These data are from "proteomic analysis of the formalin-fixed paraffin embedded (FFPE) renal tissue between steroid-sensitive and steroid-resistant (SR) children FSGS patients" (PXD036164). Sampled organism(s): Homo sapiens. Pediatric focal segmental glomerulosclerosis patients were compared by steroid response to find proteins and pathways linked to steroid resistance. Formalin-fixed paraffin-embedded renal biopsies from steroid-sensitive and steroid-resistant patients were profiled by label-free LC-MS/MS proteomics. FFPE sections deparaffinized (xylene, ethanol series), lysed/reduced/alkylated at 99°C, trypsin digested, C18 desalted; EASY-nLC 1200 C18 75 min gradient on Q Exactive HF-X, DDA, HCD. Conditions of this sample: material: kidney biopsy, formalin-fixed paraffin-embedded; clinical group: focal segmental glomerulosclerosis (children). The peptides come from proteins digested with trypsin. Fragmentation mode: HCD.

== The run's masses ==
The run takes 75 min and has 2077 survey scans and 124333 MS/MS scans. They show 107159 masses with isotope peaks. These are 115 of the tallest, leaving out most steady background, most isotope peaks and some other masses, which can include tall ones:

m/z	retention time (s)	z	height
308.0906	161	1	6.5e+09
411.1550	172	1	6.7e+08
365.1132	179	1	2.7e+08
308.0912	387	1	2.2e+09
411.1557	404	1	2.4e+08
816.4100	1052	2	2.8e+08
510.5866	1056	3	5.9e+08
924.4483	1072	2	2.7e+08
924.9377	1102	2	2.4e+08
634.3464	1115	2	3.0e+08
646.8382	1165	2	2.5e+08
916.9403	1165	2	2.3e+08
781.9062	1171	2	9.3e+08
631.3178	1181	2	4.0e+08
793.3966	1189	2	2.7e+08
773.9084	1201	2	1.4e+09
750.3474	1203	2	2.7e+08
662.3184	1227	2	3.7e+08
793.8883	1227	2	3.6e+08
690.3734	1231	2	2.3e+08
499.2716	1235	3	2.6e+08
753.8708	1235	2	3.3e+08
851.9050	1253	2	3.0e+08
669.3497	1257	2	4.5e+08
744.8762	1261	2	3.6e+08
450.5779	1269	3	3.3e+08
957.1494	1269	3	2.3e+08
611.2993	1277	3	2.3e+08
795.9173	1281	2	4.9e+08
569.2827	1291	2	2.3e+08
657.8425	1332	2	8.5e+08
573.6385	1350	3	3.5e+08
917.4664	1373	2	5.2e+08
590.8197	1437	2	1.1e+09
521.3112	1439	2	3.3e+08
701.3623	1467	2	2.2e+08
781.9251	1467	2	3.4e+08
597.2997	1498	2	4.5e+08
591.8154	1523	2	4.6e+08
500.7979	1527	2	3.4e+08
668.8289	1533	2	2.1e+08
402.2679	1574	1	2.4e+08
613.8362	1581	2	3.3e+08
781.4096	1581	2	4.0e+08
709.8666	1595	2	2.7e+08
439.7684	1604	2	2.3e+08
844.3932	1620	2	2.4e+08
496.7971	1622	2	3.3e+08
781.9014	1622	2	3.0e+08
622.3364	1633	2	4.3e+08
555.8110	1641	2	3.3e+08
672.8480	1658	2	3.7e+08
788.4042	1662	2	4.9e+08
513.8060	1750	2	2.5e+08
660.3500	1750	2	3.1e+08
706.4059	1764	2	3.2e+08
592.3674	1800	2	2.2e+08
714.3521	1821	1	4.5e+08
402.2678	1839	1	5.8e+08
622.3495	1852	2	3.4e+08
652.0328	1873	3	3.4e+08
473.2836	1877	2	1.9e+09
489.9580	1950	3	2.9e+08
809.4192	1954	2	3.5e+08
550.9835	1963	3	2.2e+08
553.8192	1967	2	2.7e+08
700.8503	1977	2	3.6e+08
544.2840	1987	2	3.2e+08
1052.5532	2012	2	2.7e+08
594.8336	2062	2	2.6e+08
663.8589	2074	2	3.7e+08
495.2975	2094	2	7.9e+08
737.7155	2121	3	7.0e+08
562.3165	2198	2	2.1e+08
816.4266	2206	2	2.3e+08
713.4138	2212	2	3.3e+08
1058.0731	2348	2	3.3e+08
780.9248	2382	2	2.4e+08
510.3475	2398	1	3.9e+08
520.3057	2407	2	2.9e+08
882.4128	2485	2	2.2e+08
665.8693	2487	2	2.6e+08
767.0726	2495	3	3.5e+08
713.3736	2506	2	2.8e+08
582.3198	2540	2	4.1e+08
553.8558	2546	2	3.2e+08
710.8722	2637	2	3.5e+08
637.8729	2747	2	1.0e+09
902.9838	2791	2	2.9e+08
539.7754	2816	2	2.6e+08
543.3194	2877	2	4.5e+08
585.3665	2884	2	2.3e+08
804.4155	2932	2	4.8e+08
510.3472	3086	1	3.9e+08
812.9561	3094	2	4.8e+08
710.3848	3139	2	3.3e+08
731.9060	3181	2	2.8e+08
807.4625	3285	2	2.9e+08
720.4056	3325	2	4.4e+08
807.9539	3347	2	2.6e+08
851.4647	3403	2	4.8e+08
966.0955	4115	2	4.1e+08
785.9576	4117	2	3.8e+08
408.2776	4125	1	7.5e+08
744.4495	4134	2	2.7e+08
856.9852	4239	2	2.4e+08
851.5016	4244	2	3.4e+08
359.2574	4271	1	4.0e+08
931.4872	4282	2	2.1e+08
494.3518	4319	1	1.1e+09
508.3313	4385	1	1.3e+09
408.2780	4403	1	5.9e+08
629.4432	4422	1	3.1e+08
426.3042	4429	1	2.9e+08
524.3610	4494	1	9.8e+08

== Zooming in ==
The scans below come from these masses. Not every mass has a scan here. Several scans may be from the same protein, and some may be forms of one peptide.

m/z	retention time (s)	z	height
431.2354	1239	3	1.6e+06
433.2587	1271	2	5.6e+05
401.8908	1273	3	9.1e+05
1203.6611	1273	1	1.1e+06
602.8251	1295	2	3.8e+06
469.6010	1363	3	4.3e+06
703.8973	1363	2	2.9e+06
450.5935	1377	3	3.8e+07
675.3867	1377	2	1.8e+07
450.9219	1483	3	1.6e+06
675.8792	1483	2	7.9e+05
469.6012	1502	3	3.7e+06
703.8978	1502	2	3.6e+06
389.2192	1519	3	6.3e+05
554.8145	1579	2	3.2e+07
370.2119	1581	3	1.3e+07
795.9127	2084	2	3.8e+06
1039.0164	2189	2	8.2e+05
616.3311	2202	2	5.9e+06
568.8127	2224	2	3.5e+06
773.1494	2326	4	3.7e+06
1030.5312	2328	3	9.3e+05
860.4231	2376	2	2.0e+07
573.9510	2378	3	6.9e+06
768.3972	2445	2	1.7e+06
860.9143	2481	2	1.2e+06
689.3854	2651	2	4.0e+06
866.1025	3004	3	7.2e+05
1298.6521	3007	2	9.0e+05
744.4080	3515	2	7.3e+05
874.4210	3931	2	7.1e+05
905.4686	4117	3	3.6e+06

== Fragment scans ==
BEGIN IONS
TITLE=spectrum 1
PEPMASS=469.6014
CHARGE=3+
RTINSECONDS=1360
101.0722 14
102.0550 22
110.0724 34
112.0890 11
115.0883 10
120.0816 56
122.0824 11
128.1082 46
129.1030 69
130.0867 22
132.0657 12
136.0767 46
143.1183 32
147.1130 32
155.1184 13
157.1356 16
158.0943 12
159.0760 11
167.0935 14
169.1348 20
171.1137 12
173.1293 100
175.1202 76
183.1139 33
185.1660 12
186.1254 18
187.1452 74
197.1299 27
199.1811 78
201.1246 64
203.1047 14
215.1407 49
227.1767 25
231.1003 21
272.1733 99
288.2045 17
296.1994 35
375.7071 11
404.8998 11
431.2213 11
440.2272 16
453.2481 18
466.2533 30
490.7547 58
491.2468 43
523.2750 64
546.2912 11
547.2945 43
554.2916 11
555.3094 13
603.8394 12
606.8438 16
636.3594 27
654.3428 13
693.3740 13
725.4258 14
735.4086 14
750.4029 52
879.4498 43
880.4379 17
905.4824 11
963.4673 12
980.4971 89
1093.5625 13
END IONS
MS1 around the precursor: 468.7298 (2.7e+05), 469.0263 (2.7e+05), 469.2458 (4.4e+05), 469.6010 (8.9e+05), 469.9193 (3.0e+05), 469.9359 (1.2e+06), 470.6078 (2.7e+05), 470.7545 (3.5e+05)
Putative peptide: VTLITENLGH[Carbamidomethyl]PR
P(correct): 90%
Assignments:
immonium E 102.06
immonium H 110.07
immonium R-NH3 112.09
int LG-CO 143.12
y1-NH3 158.09
int LG 171.11
a2 173.13
y1 175.12
b2-H2O 183.11
int TL-CO 187.15
int TL-H2O 197.13
int LI-CO 199.18
b2 201.12
int TE-CO 203.10
int TL 215.14
int LI 227.18
int TE 231.10
y2 272.17
b3-H2O 296.20
y6(2+) 375.71
y7-H2O(2+) 431.22
y7(2+) 440.23
y3 466.25
y8(2+) 490.75
y4 523.28
y9(2+) 547.29
y10(2+) 603.84
y5 636.36
y6 750.40
y7 879.45
y8-NH3 963.47
y8 980.50

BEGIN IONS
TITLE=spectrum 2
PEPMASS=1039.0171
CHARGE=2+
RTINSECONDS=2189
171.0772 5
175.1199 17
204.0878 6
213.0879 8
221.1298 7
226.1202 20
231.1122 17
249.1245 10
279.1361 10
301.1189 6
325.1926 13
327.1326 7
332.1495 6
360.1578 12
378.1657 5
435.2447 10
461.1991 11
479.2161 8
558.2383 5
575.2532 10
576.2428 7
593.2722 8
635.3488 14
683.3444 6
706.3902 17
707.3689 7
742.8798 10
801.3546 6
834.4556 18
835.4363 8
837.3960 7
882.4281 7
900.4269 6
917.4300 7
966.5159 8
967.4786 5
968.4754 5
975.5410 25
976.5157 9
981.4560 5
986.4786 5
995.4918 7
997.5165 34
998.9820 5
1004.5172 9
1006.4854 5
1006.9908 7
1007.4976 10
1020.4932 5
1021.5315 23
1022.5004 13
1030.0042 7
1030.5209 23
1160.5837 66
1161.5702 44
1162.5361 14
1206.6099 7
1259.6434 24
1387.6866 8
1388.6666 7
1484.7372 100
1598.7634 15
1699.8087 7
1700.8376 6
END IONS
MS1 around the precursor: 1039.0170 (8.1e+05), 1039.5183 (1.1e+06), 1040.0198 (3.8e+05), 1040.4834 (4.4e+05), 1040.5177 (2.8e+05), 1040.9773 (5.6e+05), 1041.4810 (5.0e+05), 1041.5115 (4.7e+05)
Putative peptide: FTETNPQVYYQASLRPY
P(correct): 99%
Assignments:
a2 221.13
int PQ 226.12
b2-H2O 231.11
b2 249.12
y2 279.14
int YY 327.13
b3-H2O 360.16
b3 378.17
b4-H2O 461.20
b4 479.22
b5-H2O 575.25
y5 635.35
y6 706.39
y12(2+) 742.88
b7-NH3 801.35
y7 834.46
b8-NH3 900.43
b8 917.43
y8 997.52
prec-H2O(2+) 1030.00
y9 1160.58
y10 1259.64
y11 1387.69
y12 1484.74

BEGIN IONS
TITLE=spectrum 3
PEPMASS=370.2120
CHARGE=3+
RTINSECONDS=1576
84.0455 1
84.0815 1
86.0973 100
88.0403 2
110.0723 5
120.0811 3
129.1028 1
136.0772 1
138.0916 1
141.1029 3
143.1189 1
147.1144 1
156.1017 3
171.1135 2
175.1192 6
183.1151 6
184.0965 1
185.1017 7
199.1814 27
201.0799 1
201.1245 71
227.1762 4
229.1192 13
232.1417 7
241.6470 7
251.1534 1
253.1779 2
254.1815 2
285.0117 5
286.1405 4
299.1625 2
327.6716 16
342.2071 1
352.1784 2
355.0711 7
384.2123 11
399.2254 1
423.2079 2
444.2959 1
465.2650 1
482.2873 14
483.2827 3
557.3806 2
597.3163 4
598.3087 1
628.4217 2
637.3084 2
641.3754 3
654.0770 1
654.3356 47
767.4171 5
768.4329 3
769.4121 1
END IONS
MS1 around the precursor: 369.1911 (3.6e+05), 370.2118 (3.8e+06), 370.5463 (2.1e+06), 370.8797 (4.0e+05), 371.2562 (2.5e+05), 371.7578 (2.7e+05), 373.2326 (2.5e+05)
Putative peptide: DLLIGDIHGR
P(correct): 99%
Assignments:
immonium L/I 86.10
a1 88.04
immonium H 110.07
int IG-CO 143.12
int IG 171.11
y1 175.12
y3(2+) 185.10
int LL-CO 199.18
a2 201.12
int LL 227.18
b2 229.12
y2 232.14
y4(2+) 241.65
int IH 251.15
int IGD 286.14
y5(2+) 299.16
y6(2+) 327.67
b3 342.21
y3-NH3 352.18
y7(2+) 384.21
int LIGD 399.23
y4-NH3 465.27
y4 482.29
y5 597.32
y6-NH3 637.31
y6 654.34
y7 767.42

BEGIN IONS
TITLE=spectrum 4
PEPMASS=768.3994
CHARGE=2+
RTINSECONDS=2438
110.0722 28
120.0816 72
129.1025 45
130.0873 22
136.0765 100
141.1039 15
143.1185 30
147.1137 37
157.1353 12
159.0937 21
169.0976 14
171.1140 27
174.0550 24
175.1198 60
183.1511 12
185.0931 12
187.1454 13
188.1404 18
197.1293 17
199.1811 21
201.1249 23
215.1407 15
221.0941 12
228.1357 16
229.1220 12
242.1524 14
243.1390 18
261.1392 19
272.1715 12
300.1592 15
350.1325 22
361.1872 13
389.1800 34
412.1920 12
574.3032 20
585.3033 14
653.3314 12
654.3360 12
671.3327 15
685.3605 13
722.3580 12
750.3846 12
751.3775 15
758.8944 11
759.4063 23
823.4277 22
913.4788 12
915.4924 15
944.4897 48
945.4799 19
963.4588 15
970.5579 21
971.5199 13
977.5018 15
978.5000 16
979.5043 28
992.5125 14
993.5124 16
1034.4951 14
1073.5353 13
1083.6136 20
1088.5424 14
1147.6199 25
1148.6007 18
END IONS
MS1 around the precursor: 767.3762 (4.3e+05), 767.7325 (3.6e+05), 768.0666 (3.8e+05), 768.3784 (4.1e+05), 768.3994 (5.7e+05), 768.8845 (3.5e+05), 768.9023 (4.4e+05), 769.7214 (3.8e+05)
Putative peptide: LGW[Dioxidation]PAGVTLDM[Oxidation]ISK
P(correct): 40%
Lower-ranked matches: none of these 60%
Assignments:
y1-H2O 129.10
y1-NH3 130.09
a2 143.12
y1 147.11
immonium W 159.09
b2 171.11
int AGV 228.14
a3 361.19
b3 389.18
y11(2+) 574.30
prec-H2O(2+) 759.41
y7 823.43
y9 979.50
y11-CH4SO 1083.61
y11 1147.62

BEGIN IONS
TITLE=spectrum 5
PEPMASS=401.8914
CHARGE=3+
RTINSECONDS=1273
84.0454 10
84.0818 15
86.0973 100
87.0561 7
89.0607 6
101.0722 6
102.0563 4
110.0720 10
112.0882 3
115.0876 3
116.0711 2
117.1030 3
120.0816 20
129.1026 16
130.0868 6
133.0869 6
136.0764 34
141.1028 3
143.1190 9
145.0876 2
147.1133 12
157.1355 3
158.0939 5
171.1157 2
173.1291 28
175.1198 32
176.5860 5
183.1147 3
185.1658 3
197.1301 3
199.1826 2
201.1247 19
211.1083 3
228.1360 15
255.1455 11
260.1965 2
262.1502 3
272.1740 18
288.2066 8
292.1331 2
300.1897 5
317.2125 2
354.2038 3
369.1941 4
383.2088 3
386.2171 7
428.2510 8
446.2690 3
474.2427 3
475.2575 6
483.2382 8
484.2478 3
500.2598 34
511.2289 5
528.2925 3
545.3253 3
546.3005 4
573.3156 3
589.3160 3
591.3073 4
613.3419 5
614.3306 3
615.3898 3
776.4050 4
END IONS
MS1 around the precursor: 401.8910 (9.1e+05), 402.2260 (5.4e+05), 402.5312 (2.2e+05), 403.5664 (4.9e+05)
Putative peptide: TVVQYLNNPR
P(correct): 99%
Assignments:
immonium Q-NH3 84.05
immonium L/I 86.10
immonium N 87.06
immonium Q 101.07
immonium R-NH3 112.09
immonium Y 136.08
y1-NH3 158.09
a2 173.13
y1 175.12
b2-H2O 183.11
b2 201.12
int VQ 228.14
y2-NH3 255.15
y2 272.17
b3 300.19
y3-NH3 369.19
y3 386.22
b4 428.25
y4-NH3 483.24
y4 500.26
b5 591.31
y5 613.34
y6 776.41

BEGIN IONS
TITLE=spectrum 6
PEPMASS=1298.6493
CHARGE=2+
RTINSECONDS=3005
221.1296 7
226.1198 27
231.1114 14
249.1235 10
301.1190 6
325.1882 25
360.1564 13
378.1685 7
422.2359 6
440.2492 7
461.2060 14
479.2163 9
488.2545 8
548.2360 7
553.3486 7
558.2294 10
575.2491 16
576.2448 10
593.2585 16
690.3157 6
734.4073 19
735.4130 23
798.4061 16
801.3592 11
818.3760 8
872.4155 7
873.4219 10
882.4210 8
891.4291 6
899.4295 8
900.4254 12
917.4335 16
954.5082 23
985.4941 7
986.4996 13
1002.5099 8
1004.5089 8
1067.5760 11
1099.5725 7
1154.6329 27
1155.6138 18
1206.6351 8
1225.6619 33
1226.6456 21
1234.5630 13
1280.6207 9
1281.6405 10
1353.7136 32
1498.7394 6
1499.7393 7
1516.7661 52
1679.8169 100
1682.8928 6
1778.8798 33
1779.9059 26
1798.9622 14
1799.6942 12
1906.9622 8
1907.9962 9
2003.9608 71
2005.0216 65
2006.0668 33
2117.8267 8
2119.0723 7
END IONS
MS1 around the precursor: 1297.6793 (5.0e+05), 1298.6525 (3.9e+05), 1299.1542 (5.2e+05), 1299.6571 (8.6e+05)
Against scan 2, this peptide measures about 519.26 Da heavier. Recurring here: scan 2's b2, b3, b4 and b8. Moved by the same mass: that scan's y2 to 798.41 (y7 here), y5 to 1154.63 (y10 here), y6 to 1225.66 (y11 here), y7 to 1353.71 (y12 here), y8 to 1516.77 (y13 here).
Putative peptide: FTETNPQVYYQASLRPYGVTVY
P(correct): 99%
Assignments:
a2 221.13
int PQ 226.12
b2-H2O 231.11
b2 249.12
int PQV 325.19
b3-H2O 360.16
b3 378.17
b4-H2O 461.21
b4 479.22
int PQVY 488.25
b5-H2O 575.25
b5 593.26
b6 690.32
y7 798.41
b7 818.38
b15-NH3(2+) 891.43
b8-H2O 899.43
b8-NH3 900.43
b8 917.43
y8 954.51
y17(2+) 1002.51
y9 1067.58
y10 1154.63
y11 1225.66
y12 1353.71
y13-H2O 1498.74
y13-NH3 1499.74
y13 1516.77
y14 1679.82
y15 1778.88
y16 1906.96

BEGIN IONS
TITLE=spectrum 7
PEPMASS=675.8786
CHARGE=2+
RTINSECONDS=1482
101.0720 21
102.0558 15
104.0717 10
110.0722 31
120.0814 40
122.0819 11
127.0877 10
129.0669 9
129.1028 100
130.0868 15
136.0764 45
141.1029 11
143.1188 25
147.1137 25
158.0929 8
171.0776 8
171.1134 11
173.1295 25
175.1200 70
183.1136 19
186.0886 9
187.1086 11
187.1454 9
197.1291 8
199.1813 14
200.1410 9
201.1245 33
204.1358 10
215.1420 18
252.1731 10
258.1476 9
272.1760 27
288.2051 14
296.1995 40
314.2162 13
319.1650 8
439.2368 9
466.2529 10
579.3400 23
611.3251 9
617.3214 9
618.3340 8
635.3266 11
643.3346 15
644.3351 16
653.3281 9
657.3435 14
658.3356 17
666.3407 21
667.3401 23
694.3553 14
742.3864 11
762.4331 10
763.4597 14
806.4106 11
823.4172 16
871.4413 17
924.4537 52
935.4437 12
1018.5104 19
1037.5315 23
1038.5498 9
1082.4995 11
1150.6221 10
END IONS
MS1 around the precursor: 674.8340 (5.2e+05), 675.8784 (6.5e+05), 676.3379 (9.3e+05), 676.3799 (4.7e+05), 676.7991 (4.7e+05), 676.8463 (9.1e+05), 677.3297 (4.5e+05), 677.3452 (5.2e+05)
Compared with scan 1, the neutral mass is about 56.04 Da lighter. Recurring here: that scan's b2, y1 and y2. Moved by the same mass: scan 1's y6 to 694.36, y7 to 823.42, y8 to 924.45.
Putative peptide: VTLITEN[Deamidated]LGHPR
P(correct): 99%
Assignments:
immonium E 102.06
immonium H 110.07
y1-NH3 158.09
a2 173.13
y1 175.12
b2-H2O 183.11
b2 201.12
y2 272.18
b3-H2O 296.20
y4 466.25
y5 579.34
y6 694.36
y7 823.42
y8 924.45
y9 1037.53
y10 1150.62

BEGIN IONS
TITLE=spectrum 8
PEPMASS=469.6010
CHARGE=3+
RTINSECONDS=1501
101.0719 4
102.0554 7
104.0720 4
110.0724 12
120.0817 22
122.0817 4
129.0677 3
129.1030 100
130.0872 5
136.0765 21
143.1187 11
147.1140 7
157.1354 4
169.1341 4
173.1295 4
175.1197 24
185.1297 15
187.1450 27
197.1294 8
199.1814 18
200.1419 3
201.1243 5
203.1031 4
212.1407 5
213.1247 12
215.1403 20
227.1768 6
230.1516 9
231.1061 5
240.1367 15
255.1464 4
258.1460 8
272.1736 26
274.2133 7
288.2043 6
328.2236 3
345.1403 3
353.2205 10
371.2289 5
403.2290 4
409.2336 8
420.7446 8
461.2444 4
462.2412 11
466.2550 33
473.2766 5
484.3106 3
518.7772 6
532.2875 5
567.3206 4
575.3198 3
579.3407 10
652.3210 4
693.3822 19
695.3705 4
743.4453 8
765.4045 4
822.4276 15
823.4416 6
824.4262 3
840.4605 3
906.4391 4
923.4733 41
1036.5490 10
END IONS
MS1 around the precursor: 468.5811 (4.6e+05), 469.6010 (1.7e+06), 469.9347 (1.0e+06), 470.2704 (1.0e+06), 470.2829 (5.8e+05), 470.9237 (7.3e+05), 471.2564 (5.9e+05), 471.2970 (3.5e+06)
Compared with scan 7, the neutral mass is about 56.04 Da heavier. Shared peaks include that scan's y1, y2, y4 and y5.
Putative peptide: [Carbamidomethyl]-VTLITENLGHPR
P(correct): 70%
Lower-ranked matches: none of these 30%
Assignments:
immonium E 102.06
immonium H 110.07
a1 129.10
y1 175.12
int TL-CO 187.15
int TL-H2O 197.13
int LI-CO 199.18
int TL 215.14
int LI 227.18
a2 230.15
b2-H2O 240.14
y2-NH3 255.15
b2 258.15
y2 272.17
int TLI 328.22
int TEN 345.14
b3-H2O 353.22
b3 371.23
y3 409.23
y8(2+) 462.24
y4 466.26
b4 484.31
y9(2+) 518.78
y10(2+) 575.32
y5 579.34
y6 693.38
y7 822.43
y8-NH3 906.44
y8 923.47
y9 1036.55

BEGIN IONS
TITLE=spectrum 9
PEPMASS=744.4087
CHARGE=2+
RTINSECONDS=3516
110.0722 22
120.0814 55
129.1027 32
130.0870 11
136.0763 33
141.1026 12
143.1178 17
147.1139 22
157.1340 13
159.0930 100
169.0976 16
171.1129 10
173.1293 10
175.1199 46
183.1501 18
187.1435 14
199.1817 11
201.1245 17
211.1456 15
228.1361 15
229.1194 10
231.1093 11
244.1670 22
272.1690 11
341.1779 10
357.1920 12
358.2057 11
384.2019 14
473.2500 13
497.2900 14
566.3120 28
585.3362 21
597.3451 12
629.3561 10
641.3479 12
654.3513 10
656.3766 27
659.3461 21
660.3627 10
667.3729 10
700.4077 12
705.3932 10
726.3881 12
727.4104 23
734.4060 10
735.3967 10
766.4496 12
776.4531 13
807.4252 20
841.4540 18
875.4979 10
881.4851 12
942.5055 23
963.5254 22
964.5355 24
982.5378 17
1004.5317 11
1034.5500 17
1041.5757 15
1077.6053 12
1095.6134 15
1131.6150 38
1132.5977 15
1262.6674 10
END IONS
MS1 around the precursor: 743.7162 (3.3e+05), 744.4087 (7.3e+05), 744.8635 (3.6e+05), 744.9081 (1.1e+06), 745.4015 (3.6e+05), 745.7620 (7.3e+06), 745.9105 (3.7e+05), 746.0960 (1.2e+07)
Putative peptide: LGWPAGVTLDMISK
P(correct): 90%
Assignments:
y1-H2O 129.10
y1-NH3 130.09
a2 143.12
y1 147.11
immonium W 159.09
b2 171.11
int AGV 228.14
b3 357.19
y9-H2O(2+) 473.25
y11(2+) 566.31
y12(2+) 659.35
prec-H2O(2+) 735.40
y7 807.43
y9 963.53
y9 M+1 964.54
y10 1034.55
y11 1131.62

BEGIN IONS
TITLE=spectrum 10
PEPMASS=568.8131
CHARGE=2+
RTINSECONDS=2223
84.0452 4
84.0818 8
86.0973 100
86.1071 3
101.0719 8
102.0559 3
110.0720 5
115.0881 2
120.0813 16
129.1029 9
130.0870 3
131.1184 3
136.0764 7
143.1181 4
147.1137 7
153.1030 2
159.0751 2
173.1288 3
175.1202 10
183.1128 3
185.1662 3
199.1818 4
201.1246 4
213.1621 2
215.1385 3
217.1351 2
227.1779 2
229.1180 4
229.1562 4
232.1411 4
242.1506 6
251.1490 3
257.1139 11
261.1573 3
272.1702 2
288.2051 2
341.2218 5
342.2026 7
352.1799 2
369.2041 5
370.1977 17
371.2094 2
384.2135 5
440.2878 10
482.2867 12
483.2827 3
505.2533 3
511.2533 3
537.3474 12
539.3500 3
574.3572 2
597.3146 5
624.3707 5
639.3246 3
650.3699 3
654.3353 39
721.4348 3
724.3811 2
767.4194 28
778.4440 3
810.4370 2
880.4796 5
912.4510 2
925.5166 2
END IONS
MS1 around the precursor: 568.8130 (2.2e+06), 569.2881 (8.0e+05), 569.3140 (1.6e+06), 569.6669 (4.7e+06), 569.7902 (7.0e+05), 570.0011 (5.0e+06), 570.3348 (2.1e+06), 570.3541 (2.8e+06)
Relative to scan 3, the neutral mass is about 28.00 Da heavier. Recurring here: that scan's y1, y2, y4, y5, y6, y7 and y7(2+). Moved by the same mass: scan 3's b2 to 257.11, b3 to 370.20.
Putative peptide: [Formyl]-DLLIGDIHGR
P(correct): 85%
Lower-ranked matches: none of these 15%
Assignments:
immonium L/I 86.10
immonium H 110.07
y1 175.12
int LL-CO 199.18
int LL 227.18
a2 229.12
y2 232.14
int IH 251.15
b2 257.11
a3 342.20
y3 369.20
b3 370.20
y7(2+) 384.21
y4 482.29
b4 483.28
y5 597.31
y6 654.34
y7 767.42

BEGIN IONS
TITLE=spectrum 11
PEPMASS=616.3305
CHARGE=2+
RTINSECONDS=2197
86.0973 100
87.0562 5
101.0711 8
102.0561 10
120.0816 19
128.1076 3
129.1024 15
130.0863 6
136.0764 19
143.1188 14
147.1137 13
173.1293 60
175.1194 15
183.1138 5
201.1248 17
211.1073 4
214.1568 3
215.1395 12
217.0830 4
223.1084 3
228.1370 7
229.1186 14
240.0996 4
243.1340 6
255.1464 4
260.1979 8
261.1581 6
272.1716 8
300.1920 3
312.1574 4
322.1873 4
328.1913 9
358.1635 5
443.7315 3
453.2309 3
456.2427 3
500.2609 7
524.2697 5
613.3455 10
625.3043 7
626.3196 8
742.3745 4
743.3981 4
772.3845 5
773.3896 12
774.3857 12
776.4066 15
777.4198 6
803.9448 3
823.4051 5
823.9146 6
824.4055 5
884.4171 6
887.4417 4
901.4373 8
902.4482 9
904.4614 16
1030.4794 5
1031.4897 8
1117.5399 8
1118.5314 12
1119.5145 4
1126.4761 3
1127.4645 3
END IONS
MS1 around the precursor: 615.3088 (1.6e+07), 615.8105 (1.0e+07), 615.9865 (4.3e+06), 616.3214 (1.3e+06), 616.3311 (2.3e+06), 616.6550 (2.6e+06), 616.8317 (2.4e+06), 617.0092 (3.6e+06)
Against scan 5, this peptide measures about 27.99 Da heavier. The peaks in common include scan 5's y1, y2, y4, y5 and y6. Shifted by that mass: scan 5's b2 to 229.12, b3 to 328.19, b4 to 456.24.
Putative peptide: [Formyl]-TVVQYLNNPR
P(correct): 80%
Lower-ranked matches: none of these 20%
Assignments:
immonium L/I 86.10
immonium N 87.06
immonium Q 101.07
a1 102.06
immonium Y 136.08
y1 175.12
a2 201.12
b2-H2O 211.11
int VQ 228.14
b2 229.12
y2-NH3 255.15
y2 272.17
a3 300.19
b3 328.19
b4 456.24
y4 500.26
y5 613.35
y6 776.41
y7-NH3 887.44
y7 904.46

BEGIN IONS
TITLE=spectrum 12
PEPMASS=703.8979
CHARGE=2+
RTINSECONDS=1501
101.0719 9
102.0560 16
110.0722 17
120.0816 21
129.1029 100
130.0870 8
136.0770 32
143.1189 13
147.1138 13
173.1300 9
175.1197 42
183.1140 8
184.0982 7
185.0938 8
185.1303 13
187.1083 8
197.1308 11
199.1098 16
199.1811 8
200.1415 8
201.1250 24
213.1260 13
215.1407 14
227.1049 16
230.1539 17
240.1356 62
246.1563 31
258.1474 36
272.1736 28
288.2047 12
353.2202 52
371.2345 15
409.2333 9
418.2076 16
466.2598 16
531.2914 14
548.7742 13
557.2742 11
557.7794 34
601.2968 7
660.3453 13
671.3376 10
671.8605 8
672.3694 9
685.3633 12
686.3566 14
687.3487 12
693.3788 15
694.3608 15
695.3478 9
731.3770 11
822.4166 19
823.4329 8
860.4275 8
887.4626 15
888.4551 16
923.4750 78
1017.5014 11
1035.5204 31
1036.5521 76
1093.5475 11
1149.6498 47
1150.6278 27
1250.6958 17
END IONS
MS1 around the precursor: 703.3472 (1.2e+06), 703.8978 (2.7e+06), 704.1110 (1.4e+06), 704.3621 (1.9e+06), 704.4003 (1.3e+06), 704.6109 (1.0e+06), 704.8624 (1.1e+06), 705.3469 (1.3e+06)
Relative to scan 7, the neutral mass is about 56.04 Da heavier. Shared peaks include scan 7's y1, y2 and y4.
Putative peptide: [Carbamidomethyl]-VTLITENLGHPR
P(correct): 80%
Lower-ranked matches: none of these 20%
Assignments:
immonium E 102.06
immonium H 110.07
a1 129.10
y1 175.12
int TL-H2O 197.13
int TL 215.14
a2 230.15
b2-H2O 240.14
b2 258.15
y2 272.17
b3-H2O 353.22
b3 371.23
y3 409.23
y4 466.26
y6 693.38
y7 822.42
y8 923.48
y9 1036.55
y10 1149.65
y11 1250.70

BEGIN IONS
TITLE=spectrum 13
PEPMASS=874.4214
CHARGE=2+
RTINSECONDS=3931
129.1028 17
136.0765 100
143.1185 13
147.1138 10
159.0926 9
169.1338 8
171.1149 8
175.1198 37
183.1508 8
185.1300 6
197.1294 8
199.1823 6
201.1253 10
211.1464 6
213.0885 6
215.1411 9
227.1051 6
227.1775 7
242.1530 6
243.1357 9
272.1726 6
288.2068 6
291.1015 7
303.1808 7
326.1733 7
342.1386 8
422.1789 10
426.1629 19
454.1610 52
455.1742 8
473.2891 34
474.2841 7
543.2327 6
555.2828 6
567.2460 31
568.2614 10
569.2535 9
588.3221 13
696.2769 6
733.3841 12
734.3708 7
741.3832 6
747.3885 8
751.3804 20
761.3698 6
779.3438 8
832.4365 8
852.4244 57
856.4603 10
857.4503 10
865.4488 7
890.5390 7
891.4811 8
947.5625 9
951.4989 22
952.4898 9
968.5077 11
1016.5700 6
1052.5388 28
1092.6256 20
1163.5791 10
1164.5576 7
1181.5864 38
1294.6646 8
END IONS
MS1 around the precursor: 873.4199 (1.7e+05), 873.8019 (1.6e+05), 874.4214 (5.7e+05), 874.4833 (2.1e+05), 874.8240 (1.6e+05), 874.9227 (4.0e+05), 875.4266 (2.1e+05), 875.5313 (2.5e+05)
Putative peptide: [Formyl]-FDYIETVTYDGIQR
P(correct): 85%
Lower-ranked matches: none of these 15%
Assignments:
immonium Y 136.08
int GI-CO 143.12
int GI 171.11
y1 175.12
int TV 201.13
int IE-CO 215.14
int IQ 242.15
int IE 243.14
b2 291.10
y2 303.18
a3 426.16
b3 454.16
y4 473.29
b4 567.25
b5 696.28
y6 751.38
y7 852.42
y8 951.50
y9 1052.54
y10-H2O 1163.58
y10-NH3 1164.56
y10 1181.59
y11 1294.66

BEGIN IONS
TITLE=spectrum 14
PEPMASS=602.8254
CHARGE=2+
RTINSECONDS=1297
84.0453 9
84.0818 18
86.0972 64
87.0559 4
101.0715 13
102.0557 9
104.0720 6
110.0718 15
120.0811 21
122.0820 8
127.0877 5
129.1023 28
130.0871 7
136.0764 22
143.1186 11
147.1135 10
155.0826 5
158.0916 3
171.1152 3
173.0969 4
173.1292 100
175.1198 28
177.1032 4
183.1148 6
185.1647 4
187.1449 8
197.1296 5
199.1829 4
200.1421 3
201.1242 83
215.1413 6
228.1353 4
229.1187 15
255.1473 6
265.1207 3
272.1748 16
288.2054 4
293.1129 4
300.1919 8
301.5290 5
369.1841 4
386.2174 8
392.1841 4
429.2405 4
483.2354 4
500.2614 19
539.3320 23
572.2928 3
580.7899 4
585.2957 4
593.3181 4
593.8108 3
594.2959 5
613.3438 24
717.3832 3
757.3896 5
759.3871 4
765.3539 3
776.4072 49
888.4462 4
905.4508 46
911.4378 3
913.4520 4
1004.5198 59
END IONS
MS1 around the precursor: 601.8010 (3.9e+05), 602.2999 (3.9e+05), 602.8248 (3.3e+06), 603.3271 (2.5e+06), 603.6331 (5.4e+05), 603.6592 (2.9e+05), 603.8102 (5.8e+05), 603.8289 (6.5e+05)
Relative to scan 5, this peptide measures about 0.98 Da heavier. Recurring here: that scan's b2, b3, y1, y2, y3, y4, y5 and y6. Moved by the same mass: scan 5's b4 to 429.24.
Putative peptide: TVVQ[Deamidated]YLNNPR
P(correct): 99%
Assignments:
immonium L/I 86.10
immonium N 87.06
immonium Y 136.08
y1-NH3 158.09
a2 173.13
y1 175.12
b2-H2O 183.11
int LN-CO 200.14
b2 201.12
int LN 228.14
int VQ[Deamidated] 229.12
y2-NH3 255.15
int Q[Deamidated]Y-CO 265.12
y2 272.17
int Q[Deamidated]Y 293.11
b3 300.19
y3 386.22
int VQ[Deamidated]Y 392.18
b4 429.24
y4-NH3 483.24
y4 500.26
prec-H2O(2+) 593.81
y5 613.34
y6-NH3 759.39
y6 776.41
y7 905.45
y8 1004.52

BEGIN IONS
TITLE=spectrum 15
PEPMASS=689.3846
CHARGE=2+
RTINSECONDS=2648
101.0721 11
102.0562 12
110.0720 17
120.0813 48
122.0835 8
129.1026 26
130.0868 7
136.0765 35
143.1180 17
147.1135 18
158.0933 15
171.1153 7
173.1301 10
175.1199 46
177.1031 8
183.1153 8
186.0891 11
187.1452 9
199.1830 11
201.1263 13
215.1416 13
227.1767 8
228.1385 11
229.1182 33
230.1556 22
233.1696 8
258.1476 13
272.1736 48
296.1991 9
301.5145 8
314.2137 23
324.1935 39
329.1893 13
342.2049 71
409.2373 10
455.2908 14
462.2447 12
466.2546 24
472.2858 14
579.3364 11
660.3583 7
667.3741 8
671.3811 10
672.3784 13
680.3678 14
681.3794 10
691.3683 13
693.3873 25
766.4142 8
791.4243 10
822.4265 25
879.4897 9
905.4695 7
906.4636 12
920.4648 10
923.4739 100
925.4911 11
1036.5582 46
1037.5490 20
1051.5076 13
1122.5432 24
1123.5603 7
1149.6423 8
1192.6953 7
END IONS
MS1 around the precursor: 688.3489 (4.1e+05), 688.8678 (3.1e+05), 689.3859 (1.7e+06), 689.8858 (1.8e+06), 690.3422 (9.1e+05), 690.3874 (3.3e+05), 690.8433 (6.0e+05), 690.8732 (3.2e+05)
Compared with scan 7, the neutral mass is about 27.01 Da heavier. Recurring here: scan 7's y1, y2, y4 and y5.
Putative peptide: [Formyl]-VTLITENLGHPR
P(correct): 90%
Assignments:
immonium E 102.06
immonium H 110.07
int LG-CO 143.12
y1-NH3 158.09
int LG 171.12
y1 175.12
int TL-CO 187.15
int LI-CO 199.18
a2 201.13
int TL 215.14
int LI 227.18
b2 229.12
y2 272.17
b3-H2O 324.19
b3 342.20
y3 409.24
b4 455.29
y8(2+) 462.24
y4 466.25
y5 579.34
b6-H2O 667.37
y6 693.39
y7 822.43
y8-H2O 905.47
y8 923.47
y9 1036.56
y10 1149.64

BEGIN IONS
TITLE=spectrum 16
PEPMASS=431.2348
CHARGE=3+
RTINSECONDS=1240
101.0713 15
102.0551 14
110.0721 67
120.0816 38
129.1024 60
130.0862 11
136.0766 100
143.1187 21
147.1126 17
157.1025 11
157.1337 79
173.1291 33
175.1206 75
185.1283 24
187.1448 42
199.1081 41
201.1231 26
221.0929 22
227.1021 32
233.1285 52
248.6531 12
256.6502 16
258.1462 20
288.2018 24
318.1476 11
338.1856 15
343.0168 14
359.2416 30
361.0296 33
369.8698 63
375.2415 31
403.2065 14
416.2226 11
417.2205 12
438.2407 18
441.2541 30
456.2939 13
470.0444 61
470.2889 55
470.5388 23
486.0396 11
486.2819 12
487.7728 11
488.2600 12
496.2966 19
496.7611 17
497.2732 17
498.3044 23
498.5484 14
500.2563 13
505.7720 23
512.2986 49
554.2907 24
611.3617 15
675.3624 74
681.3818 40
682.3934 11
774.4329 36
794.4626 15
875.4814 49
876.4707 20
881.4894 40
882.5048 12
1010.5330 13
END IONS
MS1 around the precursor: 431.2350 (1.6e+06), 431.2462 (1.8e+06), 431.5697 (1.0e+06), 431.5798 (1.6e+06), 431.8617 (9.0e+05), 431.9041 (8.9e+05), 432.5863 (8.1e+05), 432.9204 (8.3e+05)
Putative peptide: PYGVTVYHSLR
P(correct): 99%
Assignments:
immonium H 110.07
immonium Y 136.08
y1 175.12
a2 233.13
y4(2+) 256.65
int GVT 258.15
y2 288.20
b3 318.15
y5(2+) 338.19
y3 375.24
b4 417.22
y7(2+) 438.24
b5-H2O 500.26
y4 512.30
y5 675.36
y6 774.43
y7 875.48

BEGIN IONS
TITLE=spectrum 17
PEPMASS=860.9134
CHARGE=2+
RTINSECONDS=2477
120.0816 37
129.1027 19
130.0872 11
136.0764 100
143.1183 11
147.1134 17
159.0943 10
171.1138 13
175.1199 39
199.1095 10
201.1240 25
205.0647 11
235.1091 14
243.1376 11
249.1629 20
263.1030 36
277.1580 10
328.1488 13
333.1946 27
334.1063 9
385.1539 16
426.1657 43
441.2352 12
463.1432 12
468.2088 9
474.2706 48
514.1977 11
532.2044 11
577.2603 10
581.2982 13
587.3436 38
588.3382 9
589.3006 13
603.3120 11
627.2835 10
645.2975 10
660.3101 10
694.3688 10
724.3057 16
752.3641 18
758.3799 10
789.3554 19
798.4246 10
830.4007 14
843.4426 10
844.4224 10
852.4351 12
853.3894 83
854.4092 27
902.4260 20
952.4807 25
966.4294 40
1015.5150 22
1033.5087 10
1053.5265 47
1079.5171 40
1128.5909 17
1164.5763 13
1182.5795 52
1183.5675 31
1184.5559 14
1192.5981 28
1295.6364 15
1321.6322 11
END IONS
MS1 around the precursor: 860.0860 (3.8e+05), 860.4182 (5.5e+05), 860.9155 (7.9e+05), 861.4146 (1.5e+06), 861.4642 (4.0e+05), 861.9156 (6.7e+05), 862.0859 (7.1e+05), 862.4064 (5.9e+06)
Putative peptide: FDYIETVTYDGIQ[Deamidated]R
P(correct): 95%
Assignments:
immonium F 120.08
immonium Y 136.08
int GI-CO 143.12
int GI 171.11
y1 175.12
int TV 201.12
a2 235.11
int IE 243.14
int YI-CO 249.16
b2 263.10
int YI 277.16
b3 426.17
y4 474.27
y5 589.30
y6 752.36
y7 853.39
y8 952.48
y9 1053.53
y10-H2O 1164.58
y10 1182.58
y11 1295.64

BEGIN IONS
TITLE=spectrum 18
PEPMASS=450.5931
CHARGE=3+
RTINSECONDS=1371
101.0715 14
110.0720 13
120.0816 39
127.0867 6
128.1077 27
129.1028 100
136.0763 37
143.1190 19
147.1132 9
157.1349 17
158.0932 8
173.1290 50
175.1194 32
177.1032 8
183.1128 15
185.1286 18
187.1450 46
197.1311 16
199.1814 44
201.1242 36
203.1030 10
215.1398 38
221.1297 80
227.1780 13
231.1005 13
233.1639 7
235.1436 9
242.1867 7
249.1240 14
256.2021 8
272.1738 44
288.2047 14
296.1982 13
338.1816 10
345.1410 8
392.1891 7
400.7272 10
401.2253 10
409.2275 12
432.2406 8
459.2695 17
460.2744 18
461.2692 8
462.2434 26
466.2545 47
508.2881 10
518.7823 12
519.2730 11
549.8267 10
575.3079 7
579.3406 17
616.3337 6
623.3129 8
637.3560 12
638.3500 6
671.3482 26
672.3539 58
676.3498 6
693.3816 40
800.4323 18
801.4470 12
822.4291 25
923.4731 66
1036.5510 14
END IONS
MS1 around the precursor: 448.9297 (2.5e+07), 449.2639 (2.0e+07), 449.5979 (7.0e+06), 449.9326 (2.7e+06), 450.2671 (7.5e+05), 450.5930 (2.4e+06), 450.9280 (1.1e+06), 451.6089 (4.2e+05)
Against scan 1, the neutral mass is about 57.02 Da lighter. The peaks in common include that scan's b2, y1 and y2. Moved by the same mass: that scan's y3 to 409.23, y4 to 466.25, y5 to 579.34, y6 to 693.38, y7 to 822.43.
Putative peptide: VTLITENLGHPR
P(correct): 99%
Assignments:
immonium H 110.07
y1-NH3 158.09
a2 173.13
y1 175.12
b2-H2O 183.11
b2 201.12
y2 272.17
b3-H2O 296.20
int TEN 345.14
y3 409.23
y8(2+) 462.24
y4 466.25
y9(2+) 518.78
y5 579.34
y6-NH3 676.35
y6 693.38
y7 822.43
y8 923.47
y9 1036.55

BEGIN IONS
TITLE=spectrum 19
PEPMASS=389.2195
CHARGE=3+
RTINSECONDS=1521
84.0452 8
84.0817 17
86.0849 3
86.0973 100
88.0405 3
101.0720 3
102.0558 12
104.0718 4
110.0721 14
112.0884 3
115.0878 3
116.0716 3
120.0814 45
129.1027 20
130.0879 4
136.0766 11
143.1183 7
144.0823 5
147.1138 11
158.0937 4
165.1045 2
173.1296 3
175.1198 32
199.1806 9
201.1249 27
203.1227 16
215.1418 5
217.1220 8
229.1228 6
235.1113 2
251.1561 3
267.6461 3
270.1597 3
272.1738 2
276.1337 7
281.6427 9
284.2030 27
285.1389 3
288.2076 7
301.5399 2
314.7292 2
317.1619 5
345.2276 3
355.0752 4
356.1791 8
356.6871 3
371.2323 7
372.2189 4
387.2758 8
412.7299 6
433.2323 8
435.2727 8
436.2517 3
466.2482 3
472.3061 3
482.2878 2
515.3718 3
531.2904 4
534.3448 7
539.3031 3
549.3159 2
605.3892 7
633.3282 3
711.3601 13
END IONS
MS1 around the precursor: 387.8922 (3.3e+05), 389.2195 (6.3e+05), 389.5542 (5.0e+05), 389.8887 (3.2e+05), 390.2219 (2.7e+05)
Putative peptide: DLLIGDIH[Carbamidomethyl]GR
P(correct): 30%
Lower-ranked matches: none of these 70%
Assignments:
immonium L/I 86.10
a1 88.04
immonium H 110.07
immonium R-NH3 112.09
y1-NH3 158.09
y1 175.12
a2 201.12
b2 229.12
y4(2+) 270.16
y6(2+) 356.18
y7(2+) 412.73
y4 539.30
y6 711.36

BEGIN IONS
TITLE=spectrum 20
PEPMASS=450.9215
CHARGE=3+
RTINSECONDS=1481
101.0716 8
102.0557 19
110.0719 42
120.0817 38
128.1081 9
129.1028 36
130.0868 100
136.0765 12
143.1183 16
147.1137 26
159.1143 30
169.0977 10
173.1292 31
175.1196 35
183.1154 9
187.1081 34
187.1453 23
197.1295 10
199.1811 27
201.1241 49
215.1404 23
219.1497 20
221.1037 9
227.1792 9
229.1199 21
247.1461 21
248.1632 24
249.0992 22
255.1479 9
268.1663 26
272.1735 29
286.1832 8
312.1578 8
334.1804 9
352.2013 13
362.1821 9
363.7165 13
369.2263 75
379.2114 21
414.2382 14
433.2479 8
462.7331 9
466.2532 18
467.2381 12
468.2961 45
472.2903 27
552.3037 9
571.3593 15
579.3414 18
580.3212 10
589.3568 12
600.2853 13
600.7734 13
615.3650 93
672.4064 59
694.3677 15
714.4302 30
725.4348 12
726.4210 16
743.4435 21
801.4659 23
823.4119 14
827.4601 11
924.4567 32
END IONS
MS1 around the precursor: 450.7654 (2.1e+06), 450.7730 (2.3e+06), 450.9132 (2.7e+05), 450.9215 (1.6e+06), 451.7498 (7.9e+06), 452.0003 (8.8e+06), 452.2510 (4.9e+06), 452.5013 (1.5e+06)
The same neutral mass as scan 7, at another charge and at about the same time. Shared peaks include scan 7's b2, y1, y2, y4, y5, y6, y7 and y8.
Putative peptide: VTLITEN[Deamidated]LGHPR
P(correct): 95%
Assignments:
immonium E 102.06
immonium H 110.07
a2 173.13
y1 175.12
b2-H2O 183.12
b2 201.12
y2-NH3 255.15
y2 272.17
y8(2+) 462.73
y4 466.25
y5 579.34
y6 694.37
y7 823.41
y8 924.46

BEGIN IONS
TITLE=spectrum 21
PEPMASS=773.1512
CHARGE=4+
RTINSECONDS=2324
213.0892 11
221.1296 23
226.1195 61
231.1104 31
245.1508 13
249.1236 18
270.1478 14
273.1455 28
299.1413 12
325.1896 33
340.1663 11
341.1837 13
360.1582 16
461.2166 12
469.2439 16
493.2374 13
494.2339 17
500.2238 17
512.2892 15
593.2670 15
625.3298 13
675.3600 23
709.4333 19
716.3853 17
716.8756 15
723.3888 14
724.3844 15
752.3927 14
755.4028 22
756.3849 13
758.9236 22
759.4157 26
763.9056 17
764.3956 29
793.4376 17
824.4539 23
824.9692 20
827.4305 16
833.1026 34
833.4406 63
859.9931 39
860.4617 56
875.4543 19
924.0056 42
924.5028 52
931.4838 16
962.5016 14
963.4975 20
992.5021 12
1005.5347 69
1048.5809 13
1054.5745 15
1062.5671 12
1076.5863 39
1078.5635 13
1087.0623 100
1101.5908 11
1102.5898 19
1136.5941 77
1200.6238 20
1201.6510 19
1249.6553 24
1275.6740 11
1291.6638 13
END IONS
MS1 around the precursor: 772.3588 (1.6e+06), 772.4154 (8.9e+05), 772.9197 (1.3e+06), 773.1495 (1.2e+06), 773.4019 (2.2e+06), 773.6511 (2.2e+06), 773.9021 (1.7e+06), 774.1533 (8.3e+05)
Putative peptide: FTETNPQVYYQASLRPYGVTVYHSLR
P(correct): 90%
Assignments:
a2 221.13
b2-H2O 231.11
b2 249.12
int PQV 325.19
b3-H2O 360.16
y4 512.29
b5 593.27
y5 675.36
y12(2+) 724.38
y14(2+) 824.45
y21(3+) 833.10
y21(3+) M+1 833.44
y16(2+) 924.01
y16(2+) M+1 924.50
y17(2+) 1005.53
y18-NH3(2+) 1078.56
y18(2+) 1087.06
y19(2+) 1136.59
y20(2+) 1200.62
y11 1291.66

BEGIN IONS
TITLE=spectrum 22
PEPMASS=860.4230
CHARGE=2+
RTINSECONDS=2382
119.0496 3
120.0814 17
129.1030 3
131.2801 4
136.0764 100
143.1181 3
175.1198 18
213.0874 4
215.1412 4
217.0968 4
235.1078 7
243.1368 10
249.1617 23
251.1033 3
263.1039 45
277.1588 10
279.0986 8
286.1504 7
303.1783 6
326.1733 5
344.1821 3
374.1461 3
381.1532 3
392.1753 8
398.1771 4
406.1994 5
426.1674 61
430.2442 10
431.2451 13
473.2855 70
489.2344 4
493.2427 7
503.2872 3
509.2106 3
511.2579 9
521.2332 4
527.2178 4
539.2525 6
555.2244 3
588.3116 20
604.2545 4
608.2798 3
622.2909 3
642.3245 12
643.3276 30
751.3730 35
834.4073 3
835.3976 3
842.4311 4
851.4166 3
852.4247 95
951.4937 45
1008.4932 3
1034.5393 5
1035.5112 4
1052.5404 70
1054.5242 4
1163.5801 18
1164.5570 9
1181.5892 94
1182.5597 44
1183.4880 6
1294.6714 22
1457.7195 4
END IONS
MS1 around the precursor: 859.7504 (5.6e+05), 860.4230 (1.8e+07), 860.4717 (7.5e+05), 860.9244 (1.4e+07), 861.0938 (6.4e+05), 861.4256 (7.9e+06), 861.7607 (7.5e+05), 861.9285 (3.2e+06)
Against scan 17, the neutral mass is about 0.98 Da lighter. Shared peaks include scan 17's b2, b3 and y1. Moved by the same mass: that scan's y4 to 473.29, y5 to 588.31, y6 to 751.37, y7 to 852.42, y8 to 951.49.
Putative peptide: FDYIETVTYDGIQR
P(correct): 99%
Assignments:
immonium F 120.08
immonium Y 136.08
y1 175.12
int IE-CO 215.14
a2 235.11
int IE 243.14
int DY-CO 251.10
b2 263.10
int DY 279.10
y2-NH3 286.15
y2 303.18
int IET-H2O 326.17
int IET 344.18
a3 398.18
int YIE 406.20
b3 426.17
y4 473.29
a4 511.26
b4 539.25
y5 588.31
y6 751.37
y7-H2O 834.41
y7-NH3 835.40
prec-H2O(2+) 851.42
y7 852.42
y8 951.49
y9-H2O 1034.54
y9-NH3 1035.51
y9 1052.54
y10-H2O 1163.58
y10-NH3 1164.56
y10 1181.59
y11 1294.67

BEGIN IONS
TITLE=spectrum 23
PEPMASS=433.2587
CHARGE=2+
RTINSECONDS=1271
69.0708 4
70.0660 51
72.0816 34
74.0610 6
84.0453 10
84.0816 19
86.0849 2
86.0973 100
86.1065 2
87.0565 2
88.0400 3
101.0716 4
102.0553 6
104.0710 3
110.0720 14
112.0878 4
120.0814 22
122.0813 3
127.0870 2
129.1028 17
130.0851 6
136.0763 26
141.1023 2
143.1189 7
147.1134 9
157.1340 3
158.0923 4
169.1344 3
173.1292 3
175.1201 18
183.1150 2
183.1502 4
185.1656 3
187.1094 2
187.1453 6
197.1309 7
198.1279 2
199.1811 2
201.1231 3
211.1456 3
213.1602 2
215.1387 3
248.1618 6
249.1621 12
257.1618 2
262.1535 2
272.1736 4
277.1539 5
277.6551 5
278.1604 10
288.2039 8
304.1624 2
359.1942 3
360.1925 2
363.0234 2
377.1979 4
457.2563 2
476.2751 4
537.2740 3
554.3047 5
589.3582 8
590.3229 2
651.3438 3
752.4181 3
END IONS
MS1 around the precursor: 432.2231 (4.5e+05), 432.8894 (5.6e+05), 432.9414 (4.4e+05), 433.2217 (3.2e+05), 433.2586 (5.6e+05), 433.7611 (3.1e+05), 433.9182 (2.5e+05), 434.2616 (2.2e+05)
Putative peptide: IYLVETK
P(correct): 99%
Assignments:
immonium V 72.08
immonium T 74.06
immonium E-H2O 84.05
immonium K-NH3 84.08
immonium L/I 86.10
immonium E 102.06
y1-H2O 129.10
y1-NH3 130.09
immonium Y 136.08
y1 147.11
int LV-CO 185.17
int LV 213.16
y2 248.16
a2 249.16
b2 277.15
y3-H2O 359.19
y3 377.20
y4 476.28
y5 589.36
y6 752.42

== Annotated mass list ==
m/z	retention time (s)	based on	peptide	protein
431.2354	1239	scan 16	PYGVTVYHSLR	LRP2
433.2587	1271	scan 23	IYLVETK	LRP2
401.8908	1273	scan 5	TVVQYLNNPR	LRP2
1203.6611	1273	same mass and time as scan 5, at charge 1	TVVQYLNNPR	LRP2
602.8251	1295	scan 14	TVVQ[Deamidated]YLNNPR	LRP2
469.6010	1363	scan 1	VTLITENLGH[Carbamidomethyl]PR	LRP2
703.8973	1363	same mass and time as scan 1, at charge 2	VTLITENLGH[Carbamidomethyl]PR	LRP2
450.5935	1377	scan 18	VTLITENLGHPR	LRP2
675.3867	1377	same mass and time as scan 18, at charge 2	VTLITENLGHPR	LRP2
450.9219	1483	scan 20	VTLITEN[Deamidated]LGHPR	LRP2
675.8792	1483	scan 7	VTLITEN[Deamidated]LGHPR	LRP2
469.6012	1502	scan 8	[Carbamidomethyl]-VTLITENLGHPR (uncertain)	LRP2, if the peptide is right
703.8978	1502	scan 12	[Carbamidomethyl]-VTLITENLGHPR (uncertain)	LRP2, if the peptide is right
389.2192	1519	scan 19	DLLIGDIH[Carbamidomethyl]GR (only a guess)	LRP2, if the peptide is right
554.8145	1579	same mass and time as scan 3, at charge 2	DLLIGDIHGR	LRP2
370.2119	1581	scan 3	DLLIGDIHGR	LRP2
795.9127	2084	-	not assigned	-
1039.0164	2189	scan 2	FTETNPQVYYQASLRPY	LRP2
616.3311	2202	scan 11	[Formyl]-TVVQYLNNPR (uncertain)	LRP2, if the peptide is right
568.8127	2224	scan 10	[Formyl]-DLLIGDIHGR	LRP2
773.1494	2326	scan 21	FTETNPQVYYQASLRPYGVTVYHSLR	LRP2
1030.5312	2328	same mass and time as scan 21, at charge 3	FTETNPQVYYQASLRPYGVTVYHSLR	LRP2
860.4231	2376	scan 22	FDYIETVTYDGIQR	LRP2
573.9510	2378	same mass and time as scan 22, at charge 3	FDYIETVTYDGIQR	LRP2
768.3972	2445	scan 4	LGW[Dioxidation]PAGVTLDM[Oxidation]ISK (only a guess)	LRP2, if the peptide is right
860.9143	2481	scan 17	FDYIETVTYDGIQ[Deamidated]R	LRP2
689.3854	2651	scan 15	[Formyl]-VTLITENLGHPR	LRP2
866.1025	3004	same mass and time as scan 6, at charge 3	FTETNPQVYYQASLRPYGVTVY	LRP2
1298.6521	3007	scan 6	FTETNPQVYYQASLRPYGVTVY	LRP2
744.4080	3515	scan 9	LGWPAGVTLDMISK	LRP2
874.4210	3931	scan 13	[Formyl]-FDYIETVTYDGIQR	LRP2
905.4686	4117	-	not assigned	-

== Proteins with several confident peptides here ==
- Scans 1, 2, 3, 5, 6, 7, 9, 10, 13, 14, 15, 16, 17, 18, 20, 21, 22 and 23: 10 peptides of Low-density lipoprotein receptor-related protein 2 (LRP2, P98164). These scans cover residues 403-412, 481-487, 502-513, 556-569, 578-591, 630-655 and 820-829 of its 4655 residues. Scans 4, 8, 11, 12 and 19 may belong here too.